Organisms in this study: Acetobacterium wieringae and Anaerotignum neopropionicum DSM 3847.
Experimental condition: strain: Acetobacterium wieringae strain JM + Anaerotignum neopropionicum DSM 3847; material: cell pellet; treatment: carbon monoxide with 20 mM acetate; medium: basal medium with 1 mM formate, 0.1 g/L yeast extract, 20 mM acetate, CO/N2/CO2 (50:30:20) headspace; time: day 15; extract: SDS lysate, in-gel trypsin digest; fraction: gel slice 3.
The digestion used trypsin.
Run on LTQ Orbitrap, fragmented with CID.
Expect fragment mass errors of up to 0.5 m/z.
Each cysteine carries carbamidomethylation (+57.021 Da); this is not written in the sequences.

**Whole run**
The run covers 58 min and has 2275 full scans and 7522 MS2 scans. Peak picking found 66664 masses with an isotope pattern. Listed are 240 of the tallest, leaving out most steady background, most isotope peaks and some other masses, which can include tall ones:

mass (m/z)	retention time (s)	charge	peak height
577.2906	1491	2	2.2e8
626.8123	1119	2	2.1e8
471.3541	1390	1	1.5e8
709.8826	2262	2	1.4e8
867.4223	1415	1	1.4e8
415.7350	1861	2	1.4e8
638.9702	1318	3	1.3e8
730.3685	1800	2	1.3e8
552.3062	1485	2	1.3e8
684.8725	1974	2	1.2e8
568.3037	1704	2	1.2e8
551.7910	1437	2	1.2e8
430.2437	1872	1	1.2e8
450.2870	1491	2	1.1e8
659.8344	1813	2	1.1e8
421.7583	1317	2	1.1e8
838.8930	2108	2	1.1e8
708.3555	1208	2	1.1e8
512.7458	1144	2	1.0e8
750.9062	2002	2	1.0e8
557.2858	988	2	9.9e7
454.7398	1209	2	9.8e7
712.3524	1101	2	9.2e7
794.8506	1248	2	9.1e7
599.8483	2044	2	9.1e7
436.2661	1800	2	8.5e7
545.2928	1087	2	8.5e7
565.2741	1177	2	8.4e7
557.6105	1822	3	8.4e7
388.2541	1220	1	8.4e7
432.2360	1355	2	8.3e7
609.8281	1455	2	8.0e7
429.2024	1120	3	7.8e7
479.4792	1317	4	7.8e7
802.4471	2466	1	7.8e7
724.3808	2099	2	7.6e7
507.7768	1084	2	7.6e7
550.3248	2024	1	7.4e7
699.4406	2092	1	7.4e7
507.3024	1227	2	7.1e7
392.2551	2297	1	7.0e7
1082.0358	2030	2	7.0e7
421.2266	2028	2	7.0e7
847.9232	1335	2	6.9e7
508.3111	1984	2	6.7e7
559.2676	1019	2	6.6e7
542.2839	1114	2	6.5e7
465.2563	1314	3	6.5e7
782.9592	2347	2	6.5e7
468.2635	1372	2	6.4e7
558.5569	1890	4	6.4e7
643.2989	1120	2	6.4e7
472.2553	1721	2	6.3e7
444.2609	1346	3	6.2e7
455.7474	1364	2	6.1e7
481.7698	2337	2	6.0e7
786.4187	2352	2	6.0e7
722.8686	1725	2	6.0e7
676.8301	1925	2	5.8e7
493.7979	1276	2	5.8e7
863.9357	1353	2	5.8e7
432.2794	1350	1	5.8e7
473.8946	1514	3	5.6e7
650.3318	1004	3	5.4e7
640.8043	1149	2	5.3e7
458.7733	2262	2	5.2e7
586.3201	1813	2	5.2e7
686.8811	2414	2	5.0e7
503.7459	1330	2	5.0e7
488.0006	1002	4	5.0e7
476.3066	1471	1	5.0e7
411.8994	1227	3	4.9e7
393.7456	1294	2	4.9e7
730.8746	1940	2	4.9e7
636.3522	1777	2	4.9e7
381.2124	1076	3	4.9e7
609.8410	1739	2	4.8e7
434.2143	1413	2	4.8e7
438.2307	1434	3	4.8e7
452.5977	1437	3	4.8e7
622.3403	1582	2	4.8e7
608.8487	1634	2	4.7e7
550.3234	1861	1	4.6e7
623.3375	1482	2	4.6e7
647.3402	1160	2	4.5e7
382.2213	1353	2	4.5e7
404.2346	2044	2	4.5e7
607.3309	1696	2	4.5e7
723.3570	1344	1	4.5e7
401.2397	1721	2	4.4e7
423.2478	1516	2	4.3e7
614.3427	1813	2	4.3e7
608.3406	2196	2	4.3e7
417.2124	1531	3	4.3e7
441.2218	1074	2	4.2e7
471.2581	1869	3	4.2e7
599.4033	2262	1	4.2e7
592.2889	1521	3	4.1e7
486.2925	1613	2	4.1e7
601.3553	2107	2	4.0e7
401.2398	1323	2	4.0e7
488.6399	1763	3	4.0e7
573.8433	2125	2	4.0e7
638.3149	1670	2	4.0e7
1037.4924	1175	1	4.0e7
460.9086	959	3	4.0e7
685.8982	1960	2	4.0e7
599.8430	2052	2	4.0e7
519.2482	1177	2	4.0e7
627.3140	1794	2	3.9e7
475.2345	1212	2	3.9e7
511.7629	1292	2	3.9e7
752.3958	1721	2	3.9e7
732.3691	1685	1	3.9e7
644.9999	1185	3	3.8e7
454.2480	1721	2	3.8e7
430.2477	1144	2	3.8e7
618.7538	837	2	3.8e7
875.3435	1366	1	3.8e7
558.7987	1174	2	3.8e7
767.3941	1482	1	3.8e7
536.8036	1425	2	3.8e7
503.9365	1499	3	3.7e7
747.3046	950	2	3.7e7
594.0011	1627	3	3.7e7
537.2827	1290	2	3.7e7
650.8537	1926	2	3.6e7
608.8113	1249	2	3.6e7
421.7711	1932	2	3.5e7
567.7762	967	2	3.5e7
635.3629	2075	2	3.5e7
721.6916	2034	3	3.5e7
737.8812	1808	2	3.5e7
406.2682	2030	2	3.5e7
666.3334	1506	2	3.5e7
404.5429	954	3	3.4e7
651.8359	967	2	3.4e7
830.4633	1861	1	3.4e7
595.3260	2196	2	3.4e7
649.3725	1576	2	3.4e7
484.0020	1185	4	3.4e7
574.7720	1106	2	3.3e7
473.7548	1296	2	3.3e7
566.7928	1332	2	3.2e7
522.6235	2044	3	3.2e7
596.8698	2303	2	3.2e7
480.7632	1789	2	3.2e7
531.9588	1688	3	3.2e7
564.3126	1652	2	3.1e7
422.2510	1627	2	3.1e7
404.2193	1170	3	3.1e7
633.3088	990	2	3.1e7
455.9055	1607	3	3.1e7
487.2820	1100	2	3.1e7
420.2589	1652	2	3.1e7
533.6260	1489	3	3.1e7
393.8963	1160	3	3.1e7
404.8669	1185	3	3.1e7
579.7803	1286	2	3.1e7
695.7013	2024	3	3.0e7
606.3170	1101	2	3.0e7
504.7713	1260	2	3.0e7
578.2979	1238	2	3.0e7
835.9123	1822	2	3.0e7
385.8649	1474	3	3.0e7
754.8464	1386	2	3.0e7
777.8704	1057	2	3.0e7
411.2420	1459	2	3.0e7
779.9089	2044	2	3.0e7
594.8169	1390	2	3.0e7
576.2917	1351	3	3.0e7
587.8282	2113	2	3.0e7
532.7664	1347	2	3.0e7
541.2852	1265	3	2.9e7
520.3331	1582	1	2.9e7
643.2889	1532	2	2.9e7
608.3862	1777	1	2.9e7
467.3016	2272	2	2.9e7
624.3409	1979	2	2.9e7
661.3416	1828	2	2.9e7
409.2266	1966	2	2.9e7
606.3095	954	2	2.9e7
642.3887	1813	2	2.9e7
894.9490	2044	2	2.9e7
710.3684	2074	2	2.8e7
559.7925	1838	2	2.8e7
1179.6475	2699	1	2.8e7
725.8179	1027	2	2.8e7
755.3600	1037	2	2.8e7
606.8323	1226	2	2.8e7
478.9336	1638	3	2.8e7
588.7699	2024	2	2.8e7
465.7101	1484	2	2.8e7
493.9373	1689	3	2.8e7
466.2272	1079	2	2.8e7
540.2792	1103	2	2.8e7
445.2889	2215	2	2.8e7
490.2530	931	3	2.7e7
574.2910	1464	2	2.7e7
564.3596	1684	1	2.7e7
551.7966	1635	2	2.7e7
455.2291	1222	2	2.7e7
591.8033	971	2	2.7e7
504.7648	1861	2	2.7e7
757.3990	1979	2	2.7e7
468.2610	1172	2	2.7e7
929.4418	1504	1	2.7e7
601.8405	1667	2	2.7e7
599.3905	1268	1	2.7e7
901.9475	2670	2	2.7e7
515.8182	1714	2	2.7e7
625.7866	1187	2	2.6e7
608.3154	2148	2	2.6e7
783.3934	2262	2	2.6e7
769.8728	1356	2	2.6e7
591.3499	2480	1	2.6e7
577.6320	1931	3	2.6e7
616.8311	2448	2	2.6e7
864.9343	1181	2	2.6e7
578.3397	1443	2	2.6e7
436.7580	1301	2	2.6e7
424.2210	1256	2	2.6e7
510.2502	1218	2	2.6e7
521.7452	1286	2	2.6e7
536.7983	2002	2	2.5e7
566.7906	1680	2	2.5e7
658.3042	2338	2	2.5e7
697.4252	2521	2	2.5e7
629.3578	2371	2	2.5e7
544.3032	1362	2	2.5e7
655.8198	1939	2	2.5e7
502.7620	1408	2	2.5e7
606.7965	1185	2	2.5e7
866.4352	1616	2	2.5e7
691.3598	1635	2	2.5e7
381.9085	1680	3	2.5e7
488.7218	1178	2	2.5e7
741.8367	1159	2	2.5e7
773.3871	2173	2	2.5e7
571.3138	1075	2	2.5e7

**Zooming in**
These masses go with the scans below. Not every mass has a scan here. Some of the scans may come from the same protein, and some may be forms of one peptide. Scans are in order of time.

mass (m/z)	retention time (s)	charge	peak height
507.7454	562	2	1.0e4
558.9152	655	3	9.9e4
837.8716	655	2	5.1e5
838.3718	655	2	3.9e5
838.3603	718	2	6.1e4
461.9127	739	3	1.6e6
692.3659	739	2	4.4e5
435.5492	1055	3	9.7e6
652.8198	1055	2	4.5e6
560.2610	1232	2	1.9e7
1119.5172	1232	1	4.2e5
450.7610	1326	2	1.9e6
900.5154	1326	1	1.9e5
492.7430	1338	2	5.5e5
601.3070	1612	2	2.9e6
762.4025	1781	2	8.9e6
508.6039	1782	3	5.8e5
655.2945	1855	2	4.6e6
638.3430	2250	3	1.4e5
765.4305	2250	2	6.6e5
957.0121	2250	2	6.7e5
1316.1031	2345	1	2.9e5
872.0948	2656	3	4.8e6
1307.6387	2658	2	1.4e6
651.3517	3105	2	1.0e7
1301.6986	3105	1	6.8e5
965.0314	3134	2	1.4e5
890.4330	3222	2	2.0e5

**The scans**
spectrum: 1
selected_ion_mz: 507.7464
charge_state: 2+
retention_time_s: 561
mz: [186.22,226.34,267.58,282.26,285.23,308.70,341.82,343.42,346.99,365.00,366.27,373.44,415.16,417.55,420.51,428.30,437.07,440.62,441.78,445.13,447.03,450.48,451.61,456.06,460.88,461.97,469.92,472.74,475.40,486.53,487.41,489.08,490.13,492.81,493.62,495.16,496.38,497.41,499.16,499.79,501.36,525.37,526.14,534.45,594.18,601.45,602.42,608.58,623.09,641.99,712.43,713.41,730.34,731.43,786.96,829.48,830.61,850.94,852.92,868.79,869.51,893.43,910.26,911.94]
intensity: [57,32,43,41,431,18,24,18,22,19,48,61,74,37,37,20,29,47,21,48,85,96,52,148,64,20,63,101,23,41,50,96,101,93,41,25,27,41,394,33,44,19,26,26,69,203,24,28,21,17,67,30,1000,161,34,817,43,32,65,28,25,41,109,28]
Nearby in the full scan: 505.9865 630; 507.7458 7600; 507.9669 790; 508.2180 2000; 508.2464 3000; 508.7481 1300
Possible peptides:
1. NAVENNPEK - 99%
Protein: Putative thiamine biosynthesis protein (CLNEO_01630, A0A136WHW1, Anaerotignum neopropionicum)
Fragment assignments: 730.34: y6, 829.48: y7, 285.23: b3, 499.16: parent-H2O²⁺, 601.45: y5, 731.43: y6 isotope, 712.43: y6-H2O, 373.44: y3, 186.22: b2, 487.41: y4, 830.61: y7 isotope, 602.42: y5 isotope

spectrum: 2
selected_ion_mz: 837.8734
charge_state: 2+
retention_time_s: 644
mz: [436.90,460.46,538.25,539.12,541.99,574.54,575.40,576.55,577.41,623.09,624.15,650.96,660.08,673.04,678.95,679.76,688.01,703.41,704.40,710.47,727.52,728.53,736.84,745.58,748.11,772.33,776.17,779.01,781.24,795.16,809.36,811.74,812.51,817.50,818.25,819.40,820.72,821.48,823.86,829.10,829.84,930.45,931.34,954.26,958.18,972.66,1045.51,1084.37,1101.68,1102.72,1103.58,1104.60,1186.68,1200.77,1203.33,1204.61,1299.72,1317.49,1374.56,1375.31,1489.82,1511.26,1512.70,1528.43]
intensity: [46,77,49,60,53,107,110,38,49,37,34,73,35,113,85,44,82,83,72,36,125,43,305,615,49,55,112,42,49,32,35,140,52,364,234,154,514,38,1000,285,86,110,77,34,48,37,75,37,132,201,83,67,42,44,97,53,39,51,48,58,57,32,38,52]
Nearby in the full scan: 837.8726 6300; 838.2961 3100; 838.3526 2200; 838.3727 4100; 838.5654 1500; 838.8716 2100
Possible peptides:
1. NADGNTGDINENGQQK - 99%
Protein: Putative thiamine biosynthesis protein (CLNEO_01630, A0A136WHW1, Anaerotignum neopropionicum)
Fragment assignments: 745.58: b8 or y14²⁺, 817.50: y7, 829.10: parent-H2O²⁺, 1102.72: y10, 1101.68: b11, 727.52: b8-H2O, 930.45: y8, 574.54: y5, 678.95: y13-H2O²⁺, 1103.58: y10 isotope, 703.41: y6, 688.01: y13²⁺, 931.34: y8 isotope, 460.46: y4, 1489.82: y14, 781.24: y15²⁺, 1186.68: y11-NH3, 1299.72: y12-H2O, 972.66: b10

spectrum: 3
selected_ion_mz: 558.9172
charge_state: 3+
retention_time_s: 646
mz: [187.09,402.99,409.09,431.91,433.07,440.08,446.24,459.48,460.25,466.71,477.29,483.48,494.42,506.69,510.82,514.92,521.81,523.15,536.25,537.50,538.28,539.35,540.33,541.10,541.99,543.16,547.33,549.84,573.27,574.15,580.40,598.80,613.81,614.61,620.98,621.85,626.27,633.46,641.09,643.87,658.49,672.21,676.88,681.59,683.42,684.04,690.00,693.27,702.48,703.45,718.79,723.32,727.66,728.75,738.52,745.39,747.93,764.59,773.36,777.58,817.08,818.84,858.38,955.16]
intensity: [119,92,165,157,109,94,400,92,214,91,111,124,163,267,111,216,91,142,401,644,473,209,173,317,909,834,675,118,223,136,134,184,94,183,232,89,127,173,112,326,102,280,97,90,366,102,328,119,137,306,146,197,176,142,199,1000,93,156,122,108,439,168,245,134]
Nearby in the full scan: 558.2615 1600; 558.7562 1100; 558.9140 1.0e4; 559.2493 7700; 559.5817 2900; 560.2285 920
Possible peptides:
1. NADGNTGDINENGQQK - 99%
Protein: Putative thiamine biosynthesis protein (CLNEO_01630, A0A136WHW1, Anaerotignum neopropionicum)
Fragment assignments: 745.39: y14²⁺ or b8, 703.45: y6, 858.38: b9, 573.27: b6, 460.25: y4, 523.15: y9²⁺

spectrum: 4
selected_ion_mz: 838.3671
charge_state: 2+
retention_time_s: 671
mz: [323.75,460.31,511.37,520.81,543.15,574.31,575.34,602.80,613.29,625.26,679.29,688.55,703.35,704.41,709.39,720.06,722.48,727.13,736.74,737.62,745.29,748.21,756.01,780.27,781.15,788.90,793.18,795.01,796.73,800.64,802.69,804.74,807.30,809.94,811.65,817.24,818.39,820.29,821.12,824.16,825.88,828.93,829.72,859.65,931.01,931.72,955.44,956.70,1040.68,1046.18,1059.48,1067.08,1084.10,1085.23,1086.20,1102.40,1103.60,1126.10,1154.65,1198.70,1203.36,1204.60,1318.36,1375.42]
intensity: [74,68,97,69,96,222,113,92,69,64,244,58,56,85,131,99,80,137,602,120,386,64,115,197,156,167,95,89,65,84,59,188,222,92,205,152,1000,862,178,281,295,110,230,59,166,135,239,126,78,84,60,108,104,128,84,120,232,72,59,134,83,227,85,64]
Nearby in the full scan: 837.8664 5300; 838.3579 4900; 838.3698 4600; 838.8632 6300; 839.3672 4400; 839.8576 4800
Against scan 2, the neutral mass is about 0.99 Da heavier. The peaks in common include scan 2's y4, y5 and y6.
Possible peptides:
1. NADGNTGDIN[+0.9840]ENGQQK - 55%
2. NADGNTGDINEN[+0.9840]GQQK - 30%
Same sequence; the site is what is uncertain.
Protein: Putative thiamine biosynthesis protein (CLNEO_01630, A0A136WHW1, Anaerotignum neopropionicum)
Fragment assignments (top candidate): 818.39: y7, 745.29: b8, 955.44: b10-H2O, 1103.60: y10, 1204.60: y11, 574.31: y5, 1102.40: b11, 575.34: y5 isotope, 602.80: y11²⁺, 613.29: b7-NH3, 460.31: y4, 688.55: y13²⁺, 703.35: y6

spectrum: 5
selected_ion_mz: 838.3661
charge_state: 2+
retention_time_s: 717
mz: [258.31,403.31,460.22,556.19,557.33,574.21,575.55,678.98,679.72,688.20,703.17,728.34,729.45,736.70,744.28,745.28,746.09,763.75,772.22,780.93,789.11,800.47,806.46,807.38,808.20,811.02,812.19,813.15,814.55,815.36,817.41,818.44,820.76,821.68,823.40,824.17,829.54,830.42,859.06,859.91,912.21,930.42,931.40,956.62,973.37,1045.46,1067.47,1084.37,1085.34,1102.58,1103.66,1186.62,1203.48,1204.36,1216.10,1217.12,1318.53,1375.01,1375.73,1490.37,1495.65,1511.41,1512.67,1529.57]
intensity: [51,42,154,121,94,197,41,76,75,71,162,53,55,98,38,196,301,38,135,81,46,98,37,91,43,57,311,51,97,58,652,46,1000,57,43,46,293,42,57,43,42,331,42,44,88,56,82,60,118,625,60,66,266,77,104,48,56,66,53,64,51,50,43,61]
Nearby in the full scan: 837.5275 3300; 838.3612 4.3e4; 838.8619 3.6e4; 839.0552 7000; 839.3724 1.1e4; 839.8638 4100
Relative to scan 2, the neutral mass is about 0.99 Da heavier. Shared peaks include scan 2's y4, y6, y7, y8, y10 and y15²⁺.
Possible peptides:
1. N[+0.9840]ADGNTGDINENGQQK - 70%
2. NADGN[+0.9840]TGDINENGQQK - 25%
Same sequence; the site is what is uncertain.
Protein: Putative thiamine biosynthesis protein (CLNEO_01630, A0A136WHW1, Anaerotignum neopropionicum)
Fragment assignments (top candidate): 817.41: y7, 1102.58: y10, 930.42: y8, 746.09: b8, 829.54: parent-H2O²⁺, 1203.48: y11, 574.21: b6 or y5, 745.28: y14²⁺, 703.17: y6, 460.22: y4, 556.19: b6-H2O or y5-H2O, 1085.34: b11-NH3, 800.47: y7-NH3, 973.37: b10, 780.93: y15²⁺, 1204.36: y11 isotope, 1186.62: y11-NH3, 1529.57: b15, 1103.66: y10 isotope, 1045.46: y9, 728.34: b8-H2O, 818.44: y7 isotope, 1512.67: b15-NH3, 931.40: y8 isotope, 403.31: y3

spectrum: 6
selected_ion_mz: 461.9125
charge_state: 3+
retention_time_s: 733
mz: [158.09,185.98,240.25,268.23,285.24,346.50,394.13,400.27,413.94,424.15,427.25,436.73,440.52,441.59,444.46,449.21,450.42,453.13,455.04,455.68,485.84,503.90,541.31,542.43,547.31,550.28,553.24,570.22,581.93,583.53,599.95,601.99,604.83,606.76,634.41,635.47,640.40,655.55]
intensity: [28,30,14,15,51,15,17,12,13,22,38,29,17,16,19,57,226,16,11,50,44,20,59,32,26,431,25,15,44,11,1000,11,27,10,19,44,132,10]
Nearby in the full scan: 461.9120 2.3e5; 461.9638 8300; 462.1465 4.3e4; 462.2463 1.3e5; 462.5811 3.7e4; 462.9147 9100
Possible peptides:
1. NAVENNPEKIQK - 90%
Protein: Putative thiamine biosynthesis protein (CLNEO_01630, A0A136WHW1, Anaerotignum neopropionicum)
Fragment assignments: 599.95: y10²⁺, 550.28: y9²⁺, 541.31: y9-H2O²⁺, 285.24: b3, 635.47: y11²⁺, 485.84: y8²⁺, 185.98: b2, 158.09: a2

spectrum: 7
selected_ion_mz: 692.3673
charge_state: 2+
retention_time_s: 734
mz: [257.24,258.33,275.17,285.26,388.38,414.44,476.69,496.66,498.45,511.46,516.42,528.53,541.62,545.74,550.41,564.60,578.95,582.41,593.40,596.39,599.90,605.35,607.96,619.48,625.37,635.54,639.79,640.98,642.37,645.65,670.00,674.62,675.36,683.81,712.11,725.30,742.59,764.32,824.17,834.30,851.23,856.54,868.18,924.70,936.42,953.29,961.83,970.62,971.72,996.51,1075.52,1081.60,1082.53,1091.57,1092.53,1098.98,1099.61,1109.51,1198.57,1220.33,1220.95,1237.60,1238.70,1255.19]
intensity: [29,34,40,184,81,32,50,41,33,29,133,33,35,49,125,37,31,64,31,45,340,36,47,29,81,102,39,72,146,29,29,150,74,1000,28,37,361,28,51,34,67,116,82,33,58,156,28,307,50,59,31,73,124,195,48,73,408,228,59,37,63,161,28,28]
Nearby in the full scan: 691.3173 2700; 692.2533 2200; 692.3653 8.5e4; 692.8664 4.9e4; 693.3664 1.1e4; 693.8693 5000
The same neutral mass as scan 6, in a different charge state and at about the same time. The peaks in common include scan 6's b3, y9²⁺, y10²⁺ and y11²⁺.
Possible peptides:
1. NAVENNPEKIQK - 99%
Protein: Putative thiamine biosynthesis protein (CLNEO_01630, A0A136WHW1, Anaerotignum neopropionicum)
Fragment assignments: 683.81: parent-H2O²⁺, 1099.61: y9, 742.59: y6, 599.90: y10²⁺, 970.62: y8, 1109.51: b10, 1091.57: b10-H2O, 285.26: b3, 1237.60: b11, 642.37: b6, 516.42: y4, 550.41: y9²⁺, 1082.53: y9-NH3, 856.54: y7, 635.54: y11²⁺, 388.38: y3, 625.37: b6-NH3, 996.51: b9, 971.72: y8 isotope, 275.17: y2, 498.45: y4-H2O, 1238.70: b11 isotope

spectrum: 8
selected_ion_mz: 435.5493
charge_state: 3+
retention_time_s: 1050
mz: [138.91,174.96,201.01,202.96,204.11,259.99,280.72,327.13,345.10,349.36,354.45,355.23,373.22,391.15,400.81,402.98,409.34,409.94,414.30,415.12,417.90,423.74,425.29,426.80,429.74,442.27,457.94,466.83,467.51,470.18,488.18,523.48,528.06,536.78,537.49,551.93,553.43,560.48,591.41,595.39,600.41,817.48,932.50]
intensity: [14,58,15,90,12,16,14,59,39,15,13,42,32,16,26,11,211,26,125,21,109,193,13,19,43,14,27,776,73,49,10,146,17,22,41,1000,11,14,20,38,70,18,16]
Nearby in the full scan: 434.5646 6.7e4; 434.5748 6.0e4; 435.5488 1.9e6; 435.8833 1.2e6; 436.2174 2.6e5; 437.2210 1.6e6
Possible peptides:
1. DSGIDGAEDLKGK - 99%
Protein: Putative thiamine biosynthesis protein (CLNEO_01630, A0A136WHW1, Anaerotignum neopropionicum)
Fragment assignments: 551.93: y11²⁺, 466.83: y9²⁺, 409.34: y8²⁺, 523.48: y10²⁺, 202.96: b2, 174.96: a2, 470.18: b5-H2O, 429.74: parent-H2O³⁺, 355.23: b4-H2O, 595.39: y12²⁺, 457.94: y9-H2O²⁺, 817.48: y8, 932.50: y9

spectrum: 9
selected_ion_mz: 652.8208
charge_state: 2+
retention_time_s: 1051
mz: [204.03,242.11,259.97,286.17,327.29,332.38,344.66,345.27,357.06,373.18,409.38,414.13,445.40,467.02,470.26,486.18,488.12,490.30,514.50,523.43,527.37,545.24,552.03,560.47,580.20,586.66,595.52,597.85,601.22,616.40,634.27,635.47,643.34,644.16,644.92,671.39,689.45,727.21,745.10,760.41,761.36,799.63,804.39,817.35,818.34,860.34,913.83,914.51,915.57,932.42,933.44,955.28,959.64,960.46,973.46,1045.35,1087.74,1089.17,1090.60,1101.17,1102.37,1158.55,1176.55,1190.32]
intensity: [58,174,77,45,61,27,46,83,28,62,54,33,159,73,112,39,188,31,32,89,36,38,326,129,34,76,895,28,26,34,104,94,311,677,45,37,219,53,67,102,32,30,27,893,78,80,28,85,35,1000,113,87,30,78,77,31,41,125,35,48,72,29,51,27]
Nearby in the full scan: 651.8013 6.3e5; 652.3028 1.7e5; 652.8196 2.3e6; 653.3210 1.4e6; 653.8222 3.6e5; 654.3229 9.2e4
Same neutral mass as scan 8, at another charge and at about the same time. The peaks in common include that scan's y8, y8²⁺, y9, y10²⁺, y11²⁺ and y12²⁺.
Possible peptides:
1. DSGIDGAEDLKGK - 99%
Protein: Putative thiamine biosynthesis protein (CLNEO_01630, A0A136WHW1, Anaerotignum neopropionicum)
Fragment assignments: 932.42: y9, 595.52: y12²⁺, 817.35: y8, 644.16: parent-H2O²⁺, 552.03: y11²⁺, 689.45: y6, 488.12: b5, 242.11: b3-H2O, 445.40: y4, 560.47: y5, 933.44: y9 isotope, 470.26: b5-H2O, 760.41: y7, 523.43: y10²⁺, 955.28: b10-H2O, 914.51: y9-H2O, 345.27: a4 or y6²⁺, 860.34: b9, 818.34: y8 isotope, 973.46: b10, 259.97: b3, 373.18: b4, 204.03: y2, 409.38: y8²⁺, 727.21: b8-H2O, 545.24: b6, 671.39: y6-H2O, 616.40: b7, 761.36: y7 isotope, 1158.55: b12, 332.38: y3

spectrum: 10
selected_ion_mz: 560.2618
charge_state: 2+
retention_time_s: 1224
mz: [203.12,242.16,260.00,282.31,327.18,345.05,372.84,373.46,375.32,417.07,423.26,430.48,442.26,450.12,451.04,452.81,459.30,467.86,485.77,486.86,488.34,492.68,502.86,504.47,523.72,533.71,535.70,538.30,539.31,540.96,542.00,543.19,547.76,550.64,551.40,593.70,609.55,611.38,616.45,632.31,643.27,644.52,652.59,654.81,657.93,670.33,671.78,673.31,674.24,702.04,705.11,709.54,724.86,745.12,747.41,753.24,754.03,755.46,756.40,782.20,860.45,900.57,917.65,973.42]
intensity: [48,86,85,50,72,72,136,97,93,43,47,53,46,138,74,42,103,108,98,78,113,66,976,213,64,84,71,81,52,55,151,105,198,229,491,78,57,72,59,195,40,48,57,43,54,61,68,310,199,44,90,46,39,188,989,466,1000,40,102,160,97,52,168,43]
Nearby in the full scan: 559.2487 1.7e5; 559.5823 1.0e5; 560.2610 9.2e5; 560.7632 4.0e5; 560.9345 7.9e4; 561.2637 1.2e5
Relative to scan 8, the neutral mass is about 185.12 Da lighter. Recurring here: that scan's b2. Moved by the same mass, divided by the ion's charge: that scan's y8 to 632.31 (y6 here), y9 to 747.41 (y7 here), y11²⁺ to 459.30 (y9²⁺ here), y12²⁺ to 502.86 (y10²⁺ here).
Possible peptides:
1. DSGIDGAEDLK - 99%
Protein: Putative thiamine biosynthesis protein (CLNEO_01630, A0A136WHW1, Anaerotignum neopropionicum)
Fragment assignments: 747.41: y7, 502.86: y10²⁺, 551.40: parent-H2O²⁺, 504.47: y4, 632.31: y6, 917.65: y9, 488.34: b5, 459.30: y9²⁺, 860.45: b9 or y8, 373.46: b4, 375.32: y3, 242.16: b3-H2O, 260.00: b3 or y2, 616.45: b7, 900.57: y9-NH3, 203.12: b2, 973.42: b10

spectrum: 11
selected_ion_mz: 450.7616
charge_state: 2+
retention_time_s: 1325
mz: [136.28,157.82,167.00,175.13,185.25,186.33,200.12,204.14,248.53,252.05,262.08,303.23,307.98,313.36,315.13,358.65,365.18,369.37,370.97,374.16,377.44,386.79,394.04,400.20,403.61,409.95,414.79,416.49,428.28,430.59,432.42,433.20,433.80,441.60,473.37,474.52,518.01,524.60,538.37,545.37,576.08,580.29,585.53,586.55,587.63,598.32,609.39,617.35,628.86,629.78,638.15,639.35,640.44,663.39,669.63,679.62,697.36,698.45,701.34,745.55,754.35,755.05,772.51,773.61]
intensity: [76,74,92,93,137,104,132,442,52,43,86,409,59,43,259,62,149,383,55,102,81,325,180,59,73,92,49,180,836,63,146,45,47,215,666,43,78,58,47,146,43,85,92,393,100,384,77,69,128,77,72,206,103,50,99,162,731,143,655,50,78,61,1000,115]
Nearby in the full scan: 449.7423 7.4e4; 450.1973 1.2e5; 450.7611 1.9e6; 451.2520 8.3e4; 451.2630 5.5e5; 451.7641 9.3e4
Possible peptides:
1. GAADIGIVGK - 99%
Protein: ATP phosphoribosyltransferase (hisG, A0A1F2PH39, Acetobacterium wieringae)
Fragment assignments: 772.51: y8, 428.28: b5, 697.36: b8, 473.37: y5, 701.34: y7, 204.14: y2, 303.23: y3, 586.55: y6, 598.32: b7, 386.79: y8²⁺, 315.13: b4, 698.45: b8 isotope, 200.12: b3, 773.61: y8 isotope, 587.63: y6 isotope, 580.29: b7-H2O, 754.35: b9, 400.20: a5, 474.52: y5 isotope

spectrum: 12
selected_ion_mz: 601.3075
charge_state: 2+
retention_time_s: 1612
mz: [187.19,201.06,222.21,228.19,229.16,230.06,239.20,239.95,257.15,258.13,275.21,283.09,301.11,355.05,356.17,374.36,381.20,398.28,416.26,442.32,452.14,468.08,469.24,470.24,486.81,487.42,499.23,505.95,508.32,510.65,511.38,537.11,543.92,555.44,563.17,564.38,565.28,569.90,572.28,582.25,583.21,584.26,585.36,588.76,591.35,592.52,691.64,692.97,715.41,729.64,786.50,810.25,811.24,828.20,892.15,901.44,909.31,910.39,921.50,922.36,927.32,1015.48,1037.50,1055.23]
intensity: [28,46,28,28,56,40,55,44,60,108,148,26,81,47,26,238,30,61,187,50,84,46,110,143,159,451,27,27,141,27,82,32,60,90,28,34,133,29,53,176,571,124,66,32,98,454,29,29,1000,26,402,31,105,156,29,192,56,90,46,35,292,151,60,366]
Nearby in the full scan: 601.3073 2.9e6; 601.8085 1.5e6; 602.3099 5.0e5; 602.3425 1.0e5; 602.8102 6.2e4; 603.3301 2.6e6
Possible peptides: unassigned

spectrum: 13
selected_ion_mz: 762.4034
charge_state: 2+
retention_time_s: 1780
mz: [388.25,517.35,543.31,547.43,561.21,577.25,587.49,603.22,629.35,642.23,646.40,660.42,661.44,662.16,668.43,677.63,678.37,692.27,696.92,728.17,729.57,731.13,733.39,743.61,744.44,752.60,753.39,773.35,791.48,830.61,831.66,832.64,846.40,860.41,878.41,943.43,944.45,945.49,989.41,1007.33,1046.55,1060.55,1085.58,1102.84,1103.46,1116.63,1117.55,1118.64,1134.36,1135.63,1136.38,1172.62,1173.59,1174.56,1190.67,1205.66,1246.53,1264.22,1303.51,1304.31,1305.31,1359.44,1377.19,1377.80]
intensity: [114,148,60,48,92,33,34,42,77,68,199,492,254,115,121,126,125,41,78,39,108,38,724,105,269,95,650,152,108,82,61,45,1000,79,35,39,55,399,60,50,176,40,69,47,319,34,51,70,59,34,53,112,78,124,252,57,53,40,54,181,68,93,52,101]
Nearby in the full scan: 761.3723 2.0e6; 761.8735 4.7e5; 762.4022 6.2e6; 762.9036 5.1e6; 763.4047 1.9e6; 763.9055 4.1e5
Possible peptides:
1. IGYSGTVLSEEQIK - 99%
Protein: Putative thiamine biosynthesis protein (CLNEO_01630, A0A136WHW1, Anaerotignum neopropionicum)
Fragment assignments: 846.40: y7, 733.39: y6, 753.39: parent-H2O²⁺, 660.42: b7-H2O, 945.49: y8, 1103.46: y10, 661.44: b7-H2O isotope, 1190.67: y11, 646.40: y5, 1046.55: y9, 773.35: b8-H2O, 517.35: y4, 677.63: y12²⁺, 678.37: b7, 668.43: y12-H2O²⁺, 388.25: y3, 1172.62: y11-H2O, 791.48: b8, 1377.80: b13, 561.21: b6-H2O, 860.41: b9-H2O, 629.35: y5-NH3, 1118.64: b11-H2O, 1085.58: y10-H2O, 1246.53: b12-H2O, 878.41: b9

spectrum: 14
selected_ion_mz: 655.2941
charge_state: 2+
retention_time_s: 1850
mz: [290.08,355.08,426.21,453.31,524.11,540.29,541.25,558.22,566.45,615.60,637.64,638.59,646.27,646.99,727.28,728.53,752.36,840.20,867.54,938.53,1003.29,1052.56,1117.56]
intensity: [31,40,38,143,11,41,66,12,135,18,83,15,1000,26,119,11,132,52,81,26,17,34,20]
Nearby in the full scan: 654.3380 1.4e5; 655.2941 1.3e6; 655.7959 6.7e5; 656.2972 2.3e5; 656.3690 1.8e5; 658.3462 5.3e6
Possible peptides:
1. QENADWLYDR - 99%
Protein: Putative thiamine biosynthesis protein (CLNEO_01630, A0A136WHW1, Anaerotignum neopropionicum)
Fragment assignments: 646.27: parent-H2O²⁺, 453.31: y3, 566.45: y4, 752.36: y5, 727.28: b6-NH3, 867.54: y6, 541.25: b5-NH3, 540.29: b5-H2O, 355.08: b3-NH3, 426.21: b4-NH3, 1052.56: y8, 290.08: y2, 938.53: y7, 1117.56: b9-H2O, 558.22: b5

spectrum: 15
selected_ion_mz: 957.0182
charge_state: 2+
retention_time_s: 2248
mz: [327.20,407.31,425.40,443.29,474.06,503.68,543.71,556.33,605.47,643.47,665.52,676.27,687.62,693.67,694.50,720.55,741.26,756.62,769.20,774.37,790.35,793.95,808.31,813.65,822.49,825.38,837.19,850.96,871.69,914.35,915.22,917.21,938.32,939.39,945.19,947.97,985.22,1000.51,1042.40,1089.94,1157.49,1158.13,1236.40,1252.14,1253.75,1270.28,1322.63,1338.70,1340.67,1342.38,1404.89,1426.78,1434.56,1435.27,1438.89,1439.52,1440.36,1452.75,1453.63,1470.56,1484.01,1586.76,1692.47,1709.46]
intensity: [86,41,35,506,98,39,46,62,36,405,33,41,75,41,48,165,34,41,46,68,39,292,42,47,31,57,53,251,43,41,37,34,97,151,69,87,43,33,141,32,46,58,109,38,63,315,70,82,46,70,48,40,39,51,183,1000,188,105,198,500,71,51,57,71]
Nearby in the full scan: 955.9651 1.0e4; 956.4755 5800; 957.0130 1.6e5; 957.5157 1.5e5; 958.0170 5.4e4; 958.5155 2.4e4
Possible peptides:
1. VINFPSNVNDGISLPAAGK - 99%
Protein: Putative thiamine biosynthesis protein (CLNEO_01630, A0A136WHW1, Anaerotignum neopropionicum)
Fragment assignments: 1439.52: y15, 443.29: y5, 1470.56: b14, 643.47: y7, 1270.28: b12, 793.95: y16²⁺, 850.96: y17²⁺, 1453.63: b14-NH3, 1440.36: y15 isotope, 720.55: y15²⁺, 1042.40: y11, 1452.75: b14-H2O, 474.06: b4, 947.97: parent-H2O²⁺, 327.20: b3, 1342.38: y14, 556.33: y6, 1586.76: y16, 1157.49: b11, 985.22: b9, 407.31: y9²⁺

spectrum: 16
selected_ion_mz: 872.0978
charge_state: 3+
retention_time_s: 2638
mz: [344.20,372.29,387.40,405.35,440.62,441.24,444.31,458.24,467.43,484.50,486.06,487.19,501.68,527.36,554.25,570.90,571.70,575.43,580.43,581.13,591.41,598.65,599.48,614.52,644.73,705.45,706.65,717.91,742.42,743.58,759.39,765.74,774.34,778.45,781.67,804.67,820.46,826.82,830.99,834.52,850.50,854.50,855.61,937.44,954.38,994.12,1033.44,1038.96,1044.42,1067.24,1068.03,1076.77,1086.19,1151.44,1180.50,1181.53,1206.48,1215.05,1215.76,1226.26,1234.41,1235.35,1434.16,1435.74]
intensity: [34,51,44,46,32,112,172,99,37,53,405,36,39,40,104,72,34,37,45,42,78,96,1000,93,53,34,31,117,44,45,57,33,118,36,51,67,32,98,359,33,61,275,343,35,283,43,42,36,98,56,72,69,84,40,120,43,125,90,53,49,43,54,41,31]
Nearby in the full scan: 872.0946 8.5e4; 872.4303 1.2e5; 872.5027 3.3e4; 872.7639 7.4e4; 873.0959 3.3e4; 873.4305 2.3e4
Possible peptides:
1. ANPDESLQVLLDNQNEENFPLSK - 99%
Protein: Putative thiamine biosynthesis protein (CLNEO_01630, A0A136WHW1, Anaerotignum neopropionicum)
Fragment assignments: 830.99: y14²⁺, 855.61: b8, 954.38: b9, 444.31: y4, 1206.48: y21-H2O²⁺ or y21-NH3²⁺, 1180.50: b11, 774.34: y13²⁺, 717.91: y12²⁺, 1044.42: y18²⁺, 826.82: b15²⁺, 614.52: b6, 1215.05: y21²⁺, 1086.19: b19²⁺, 591.41: y5, 1181.53: b11 isotope, 527.36: b5, 937.44: b9-NH3, 834.52: y7

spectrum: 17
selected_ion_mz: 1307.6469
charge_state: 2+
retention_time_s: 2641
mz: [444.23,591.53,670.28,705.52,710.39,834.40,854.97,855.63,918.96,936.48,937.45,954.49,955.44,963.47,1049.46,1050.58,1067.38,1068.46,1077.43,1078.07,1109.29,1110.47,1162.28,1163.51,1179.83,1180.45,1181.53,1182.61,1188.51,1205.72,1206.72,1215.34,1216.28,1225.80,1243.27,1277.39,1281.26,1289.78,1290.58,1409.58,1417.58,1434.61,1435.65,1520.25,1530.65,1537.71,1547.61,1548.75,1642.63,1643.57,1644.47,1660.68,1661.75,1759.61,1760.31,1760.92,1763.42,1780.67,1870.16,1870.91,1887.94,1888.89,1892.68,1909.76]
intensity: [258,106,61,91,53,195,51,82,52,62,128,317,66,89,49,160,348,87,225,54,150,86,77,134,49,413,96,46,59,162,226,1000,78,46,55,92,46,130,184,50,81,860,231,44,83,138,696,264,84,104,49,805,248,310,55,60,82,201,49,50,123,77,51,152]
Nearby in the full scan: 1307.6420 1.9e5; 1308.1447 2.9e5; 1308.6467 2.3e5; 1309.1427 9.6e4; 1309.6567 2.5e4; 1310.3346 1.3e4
Same neutral mass as scan 16, in a different charge state and at about the same time. Recurring here: that scan's b9, b11, y4, y5, y7 and y21²⁺.
Possible peptides:
1. ANPDESLQVLLDNQNEENFPLSK - 90%
Protein: Putative thiamine biosynthesis protein (CLNEO_01630, A0A136WHW1, Anaerotignum neopropionicum)
Fragment assignments: 1215.34: y21²⁺, 1434.61: y12, 1660.68: y14, 1547.61: y13, 1180.45: b11, 1067.38: b10, 954.49: b9, 1759.61: y15, 1548.75: y13 isotope, 444.23: y4, 1661.75: y14 isotope, 1435.65: y12 isotope, 1077.43: y9, 1780.67: b16, 834.40: y7, 1205.72: y10, 1050.58: b10-NH3, 1909.76: b17, 1109.29: y19²⁺, 1537.71: b14, 1163.51: b11-NH3, 937.45: b9-NH3, 1887.94: y16, 591.53: y5, 1643.57: y14-NH3, 1181.53: b11 isotope, 1277.39: b12-H2O, 705.52: y6, 963.47: y8, 1068.46: b10 isotope, 1642.63: y14-H2O, 1530.65: y13-NH3, 1417.58: y12-NH3, 1888.89: y16 isotope, 955.44: b9 isotope, 936.48: b9-H2O, 1188.51: y10-NH3, 710.39: b7-NH3, 1892.68: b17-NH3, 1409.58: b13, 1870.91: y16-NH3, 1049.46: b10-H2O, 1644.47: y14-NH3 isotope

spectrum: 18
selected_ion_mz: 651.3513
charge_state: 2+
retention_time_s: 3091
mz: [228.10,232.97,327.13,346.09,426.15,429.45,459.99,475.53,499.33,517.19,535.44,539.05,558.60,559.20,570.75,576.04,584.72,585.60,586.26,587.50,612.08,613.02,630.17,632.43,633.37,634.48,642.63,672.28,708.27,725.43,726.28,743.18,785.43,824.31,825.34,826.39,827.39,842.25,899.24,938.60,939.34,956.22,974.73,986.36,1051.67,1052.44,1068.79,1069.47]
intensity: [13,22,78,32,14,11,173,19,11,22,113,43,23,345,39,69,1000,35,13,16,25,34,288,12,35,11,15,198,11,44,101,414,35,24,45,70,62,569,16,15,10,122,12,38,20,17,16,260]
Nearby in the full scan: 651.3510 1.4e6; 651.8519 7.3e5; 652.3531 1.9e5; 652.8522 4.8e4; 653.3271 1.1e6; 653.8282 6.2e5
Possible peptides:
1. TDVSNLIVNLVD - 99%
Protein: Putative thiamine biosynthesis protein (CLNEO_01630, A0A136WHW1, Anaerotignum neopropionicum)
Fragment assignments: 842.25: b8, 743.18: b7, 559.20: y5, 630.17: b6, 1069.47: b10, 672.28: y6, 459.99: y4, 956.22: b9, 726.28: b7-NH3, 825.34: b8-NH3, 725.43: b7-H2O, 986.36: y9, 785.43: y7, 613.02: b6-NH3, 346.09: y3, 612.08: b6-H2O, 824.31: b8-H2O, 232.97: y2, 517.19: b5

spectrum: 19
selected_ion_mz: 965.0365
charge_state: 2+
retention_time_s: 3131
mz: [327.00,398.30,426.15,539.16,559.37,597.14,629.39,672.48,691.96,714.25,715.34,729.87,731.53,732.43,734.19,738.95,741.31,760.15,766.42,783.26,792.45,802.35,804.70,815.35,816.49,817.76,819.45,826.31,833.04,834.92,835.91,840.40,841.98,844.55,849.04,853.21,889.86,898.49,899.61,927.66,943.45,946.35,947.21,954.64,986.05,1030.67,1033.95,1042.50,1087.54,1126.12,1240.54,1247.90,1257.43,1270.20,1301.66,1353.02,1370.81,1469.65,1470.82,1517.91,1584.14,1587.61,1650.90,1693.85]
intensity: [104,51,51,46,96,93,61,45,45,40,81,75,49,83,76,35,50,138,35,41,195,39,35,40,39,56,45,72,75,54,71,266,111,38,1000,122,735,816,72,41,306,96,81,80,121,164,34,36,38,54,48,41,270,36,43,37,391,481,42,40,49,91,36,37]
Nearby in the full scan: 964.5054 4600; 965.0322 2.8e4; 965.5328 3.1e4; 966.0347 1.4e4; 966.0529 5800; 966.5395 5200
Relative to scan 18, the neutral mass is about 627.37 Da heavier. The peaks in common include scan 18's y5 and y6. Shifted by that mass: scan 18's b6 to 1257.43 (b12 here), b7 to 1370.81 (b13 here), b8 to 1469.65 (b14 here).
Possible peptides:
1. GILSEKTDVSNLIVNLVD - 99%
Protein: Putative thiamine biosynthesis protein (CLNEO_01630, A0A136WHW1, Anaerotignum neopropionicum)
Fragment assignments: 849.04: b16²⁺, 898.49: b17²⁺, 1469.65: b14, 1370.81: b13, 943.45: b9, 1257.43: b12, 792.45: b15²⁺, 1030.67: b10, 559.37: y5, 715.34: y13²⁺, 672.48: y6, 1301.66: y12, 1470.82: b14 isotope, 844.55: b8

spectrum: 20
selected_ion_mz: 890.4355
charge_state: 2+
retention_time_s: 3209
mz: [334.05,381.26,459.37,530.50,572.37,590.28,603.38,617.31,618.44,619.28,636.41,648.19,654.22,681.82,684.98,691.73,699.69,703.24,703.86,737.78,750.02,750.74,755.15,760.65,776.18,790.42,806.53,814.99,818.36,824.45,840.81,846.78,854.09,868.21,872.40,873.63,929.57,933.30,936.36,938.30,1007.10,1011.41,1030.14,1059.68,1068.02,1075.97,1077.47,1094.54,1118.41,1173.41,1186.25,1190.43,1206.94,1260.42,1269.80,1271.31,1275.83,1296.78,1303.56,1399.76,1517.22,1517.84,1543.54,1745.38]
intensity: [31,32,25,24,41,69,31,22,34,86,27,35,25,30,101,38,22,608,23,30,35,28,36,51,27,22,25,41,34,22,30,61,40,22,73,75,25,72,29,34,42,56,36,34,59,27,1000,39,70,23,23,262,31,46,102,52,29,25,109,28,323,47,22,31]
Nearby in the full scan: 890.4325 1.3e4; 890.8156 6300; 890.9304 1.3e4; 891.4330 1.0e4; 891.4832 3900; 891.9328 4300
Possible peptides:
1. SM[+15.9949]EILLPVMETADAPF - 85%
Protein: Putative thiamine biosynthesis protein (CLNEO_01630, A0A136WHW1, Anaerotignum neopropionicum)
Fragment assignments: 1077.47: y10, 703.24: b6, 1190.43: y11, 1303.56: y12, 684.98: b6-H2O, 590.28: b5, 1260.42: b11, 572.37: b5-H2O, 334.05: y3

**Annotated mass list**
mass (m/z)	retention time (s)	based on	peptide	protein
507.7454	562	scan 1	NAVENNPEK	Putative thiamine biosynthesis protein (A0A136WHW1)
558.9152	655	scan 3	NADGNTGDINENGQQK	Putative thiamine biosynthesis protein (A0A136WHW1)
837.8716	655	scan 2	NADGNTGDINENGQQK	Putative thiamine biosynthesis protein (A0A136WHW1)
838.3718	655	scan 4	NADGNTGDIN[+0.9840]ENGQQK (site uncertain)	Putative thiamine biosynthesis protein (A0A136WHW1)
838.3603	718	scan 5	N[+0.9840]ADGNTGDINENGQQK (site uncertain)	Putative thiamine biosynthesis protein (A0A136WHW1)
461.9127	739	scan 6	NAVENNPEKIQK	Putative thiamine biosynthesis protein (A0A136WHW1)
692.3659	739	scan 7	NAVENNPEKIQK	Putative thiamine biosynthesis protein (A0A136WHW1)
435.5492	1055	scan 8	DSGIDGAEDLKGK	Putative thiamine biosynthesis protein (A0A136WHW1)
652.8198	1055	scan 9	DSGIDGAEDLKGK	Putative thiamine biosynthesis protein (A0A136WHW1)
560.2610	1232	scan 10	DSGIDGAEDLK	Putative thiamine biosynthesis protein (A0A136WHW1)
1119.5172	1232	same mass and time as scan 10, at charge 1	DSGIDGAEDLK	Putative thiamine biosynthesis protein (A0A136WHW1)
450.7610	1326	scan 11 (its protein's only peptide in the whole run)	GAADIGIVGK	hisG (rests on one peptide)
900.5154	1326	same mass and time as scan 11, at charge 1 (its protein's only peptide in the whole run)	GAADIGIVGK	hisG (rests on one peptide)
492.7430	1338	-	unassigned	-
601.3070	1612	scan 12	unassigned	-
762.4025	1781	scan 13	IGYSGTVLSEEQIK	Putative thiamine biosynthesis protein (A0A136WHW1)
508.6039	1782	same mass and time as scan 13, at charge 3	IGYSGTVLSEEQIK	Putative thiamine biosynthesis protein (A0A136WHW1)
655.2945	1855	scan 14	QENADWLYDR	Putative thiamine biosynthesis protein (A0A136WHW1)
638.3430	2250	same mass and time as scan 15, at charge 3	VINFPSNVNDGISLPAAGK	Putative thiamine biosynthesis protein (A0A136WHW1)
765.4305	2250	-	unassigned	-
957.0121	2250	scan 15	VINFPSNVNDGISLPAAGK	Putative thiamine biosynthesis protein (A0A136WHW1)
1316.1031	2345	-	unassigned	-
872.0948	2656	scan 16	ANPDESLQVLLDNQNEENFPLSK	Putative thiamine biosynthesis protein (A0A136WHW1)
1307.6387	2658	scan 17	ANPDESLQVLLDNQNEENFPLSK	Putative thiamine biosynthesis protein (A0A136WHW1)
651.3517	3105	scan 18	TDVSNLIVNLVD	Putative thiamine biosynthesis protein (A0A136WHW1)
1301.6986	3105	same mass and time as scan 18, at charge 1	TDVSNLIVNLVD	Putative thiamine biosynthesis protein (A0A136WHW1)
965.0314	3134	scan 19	GILSEKTDVSNLIVNLVD	Putative thiamine biosynthesis protein (A0A136WHW1)
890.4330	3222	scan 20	SM[+15.9949]EILLPVMETADAPF	Putative thiamine biosynthesis protein (A0A136WHW1)

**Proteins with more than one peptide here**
- Scans 1, 2, 3, 4, 5, 6, 7, 8, 9, 10, 13, 14, 15, 16, 17, 18, 19 and 20: 12 peptides of Putative thiamine biosynthesis protein (CLNEO_01630, A0A136WHW1, Anaerotignum neopropionicum). These scans cover residues 27-42, 78-96, 137-149, 151-164, 240-251, 265-287, 293-308 and 317-344 of its 344 residues.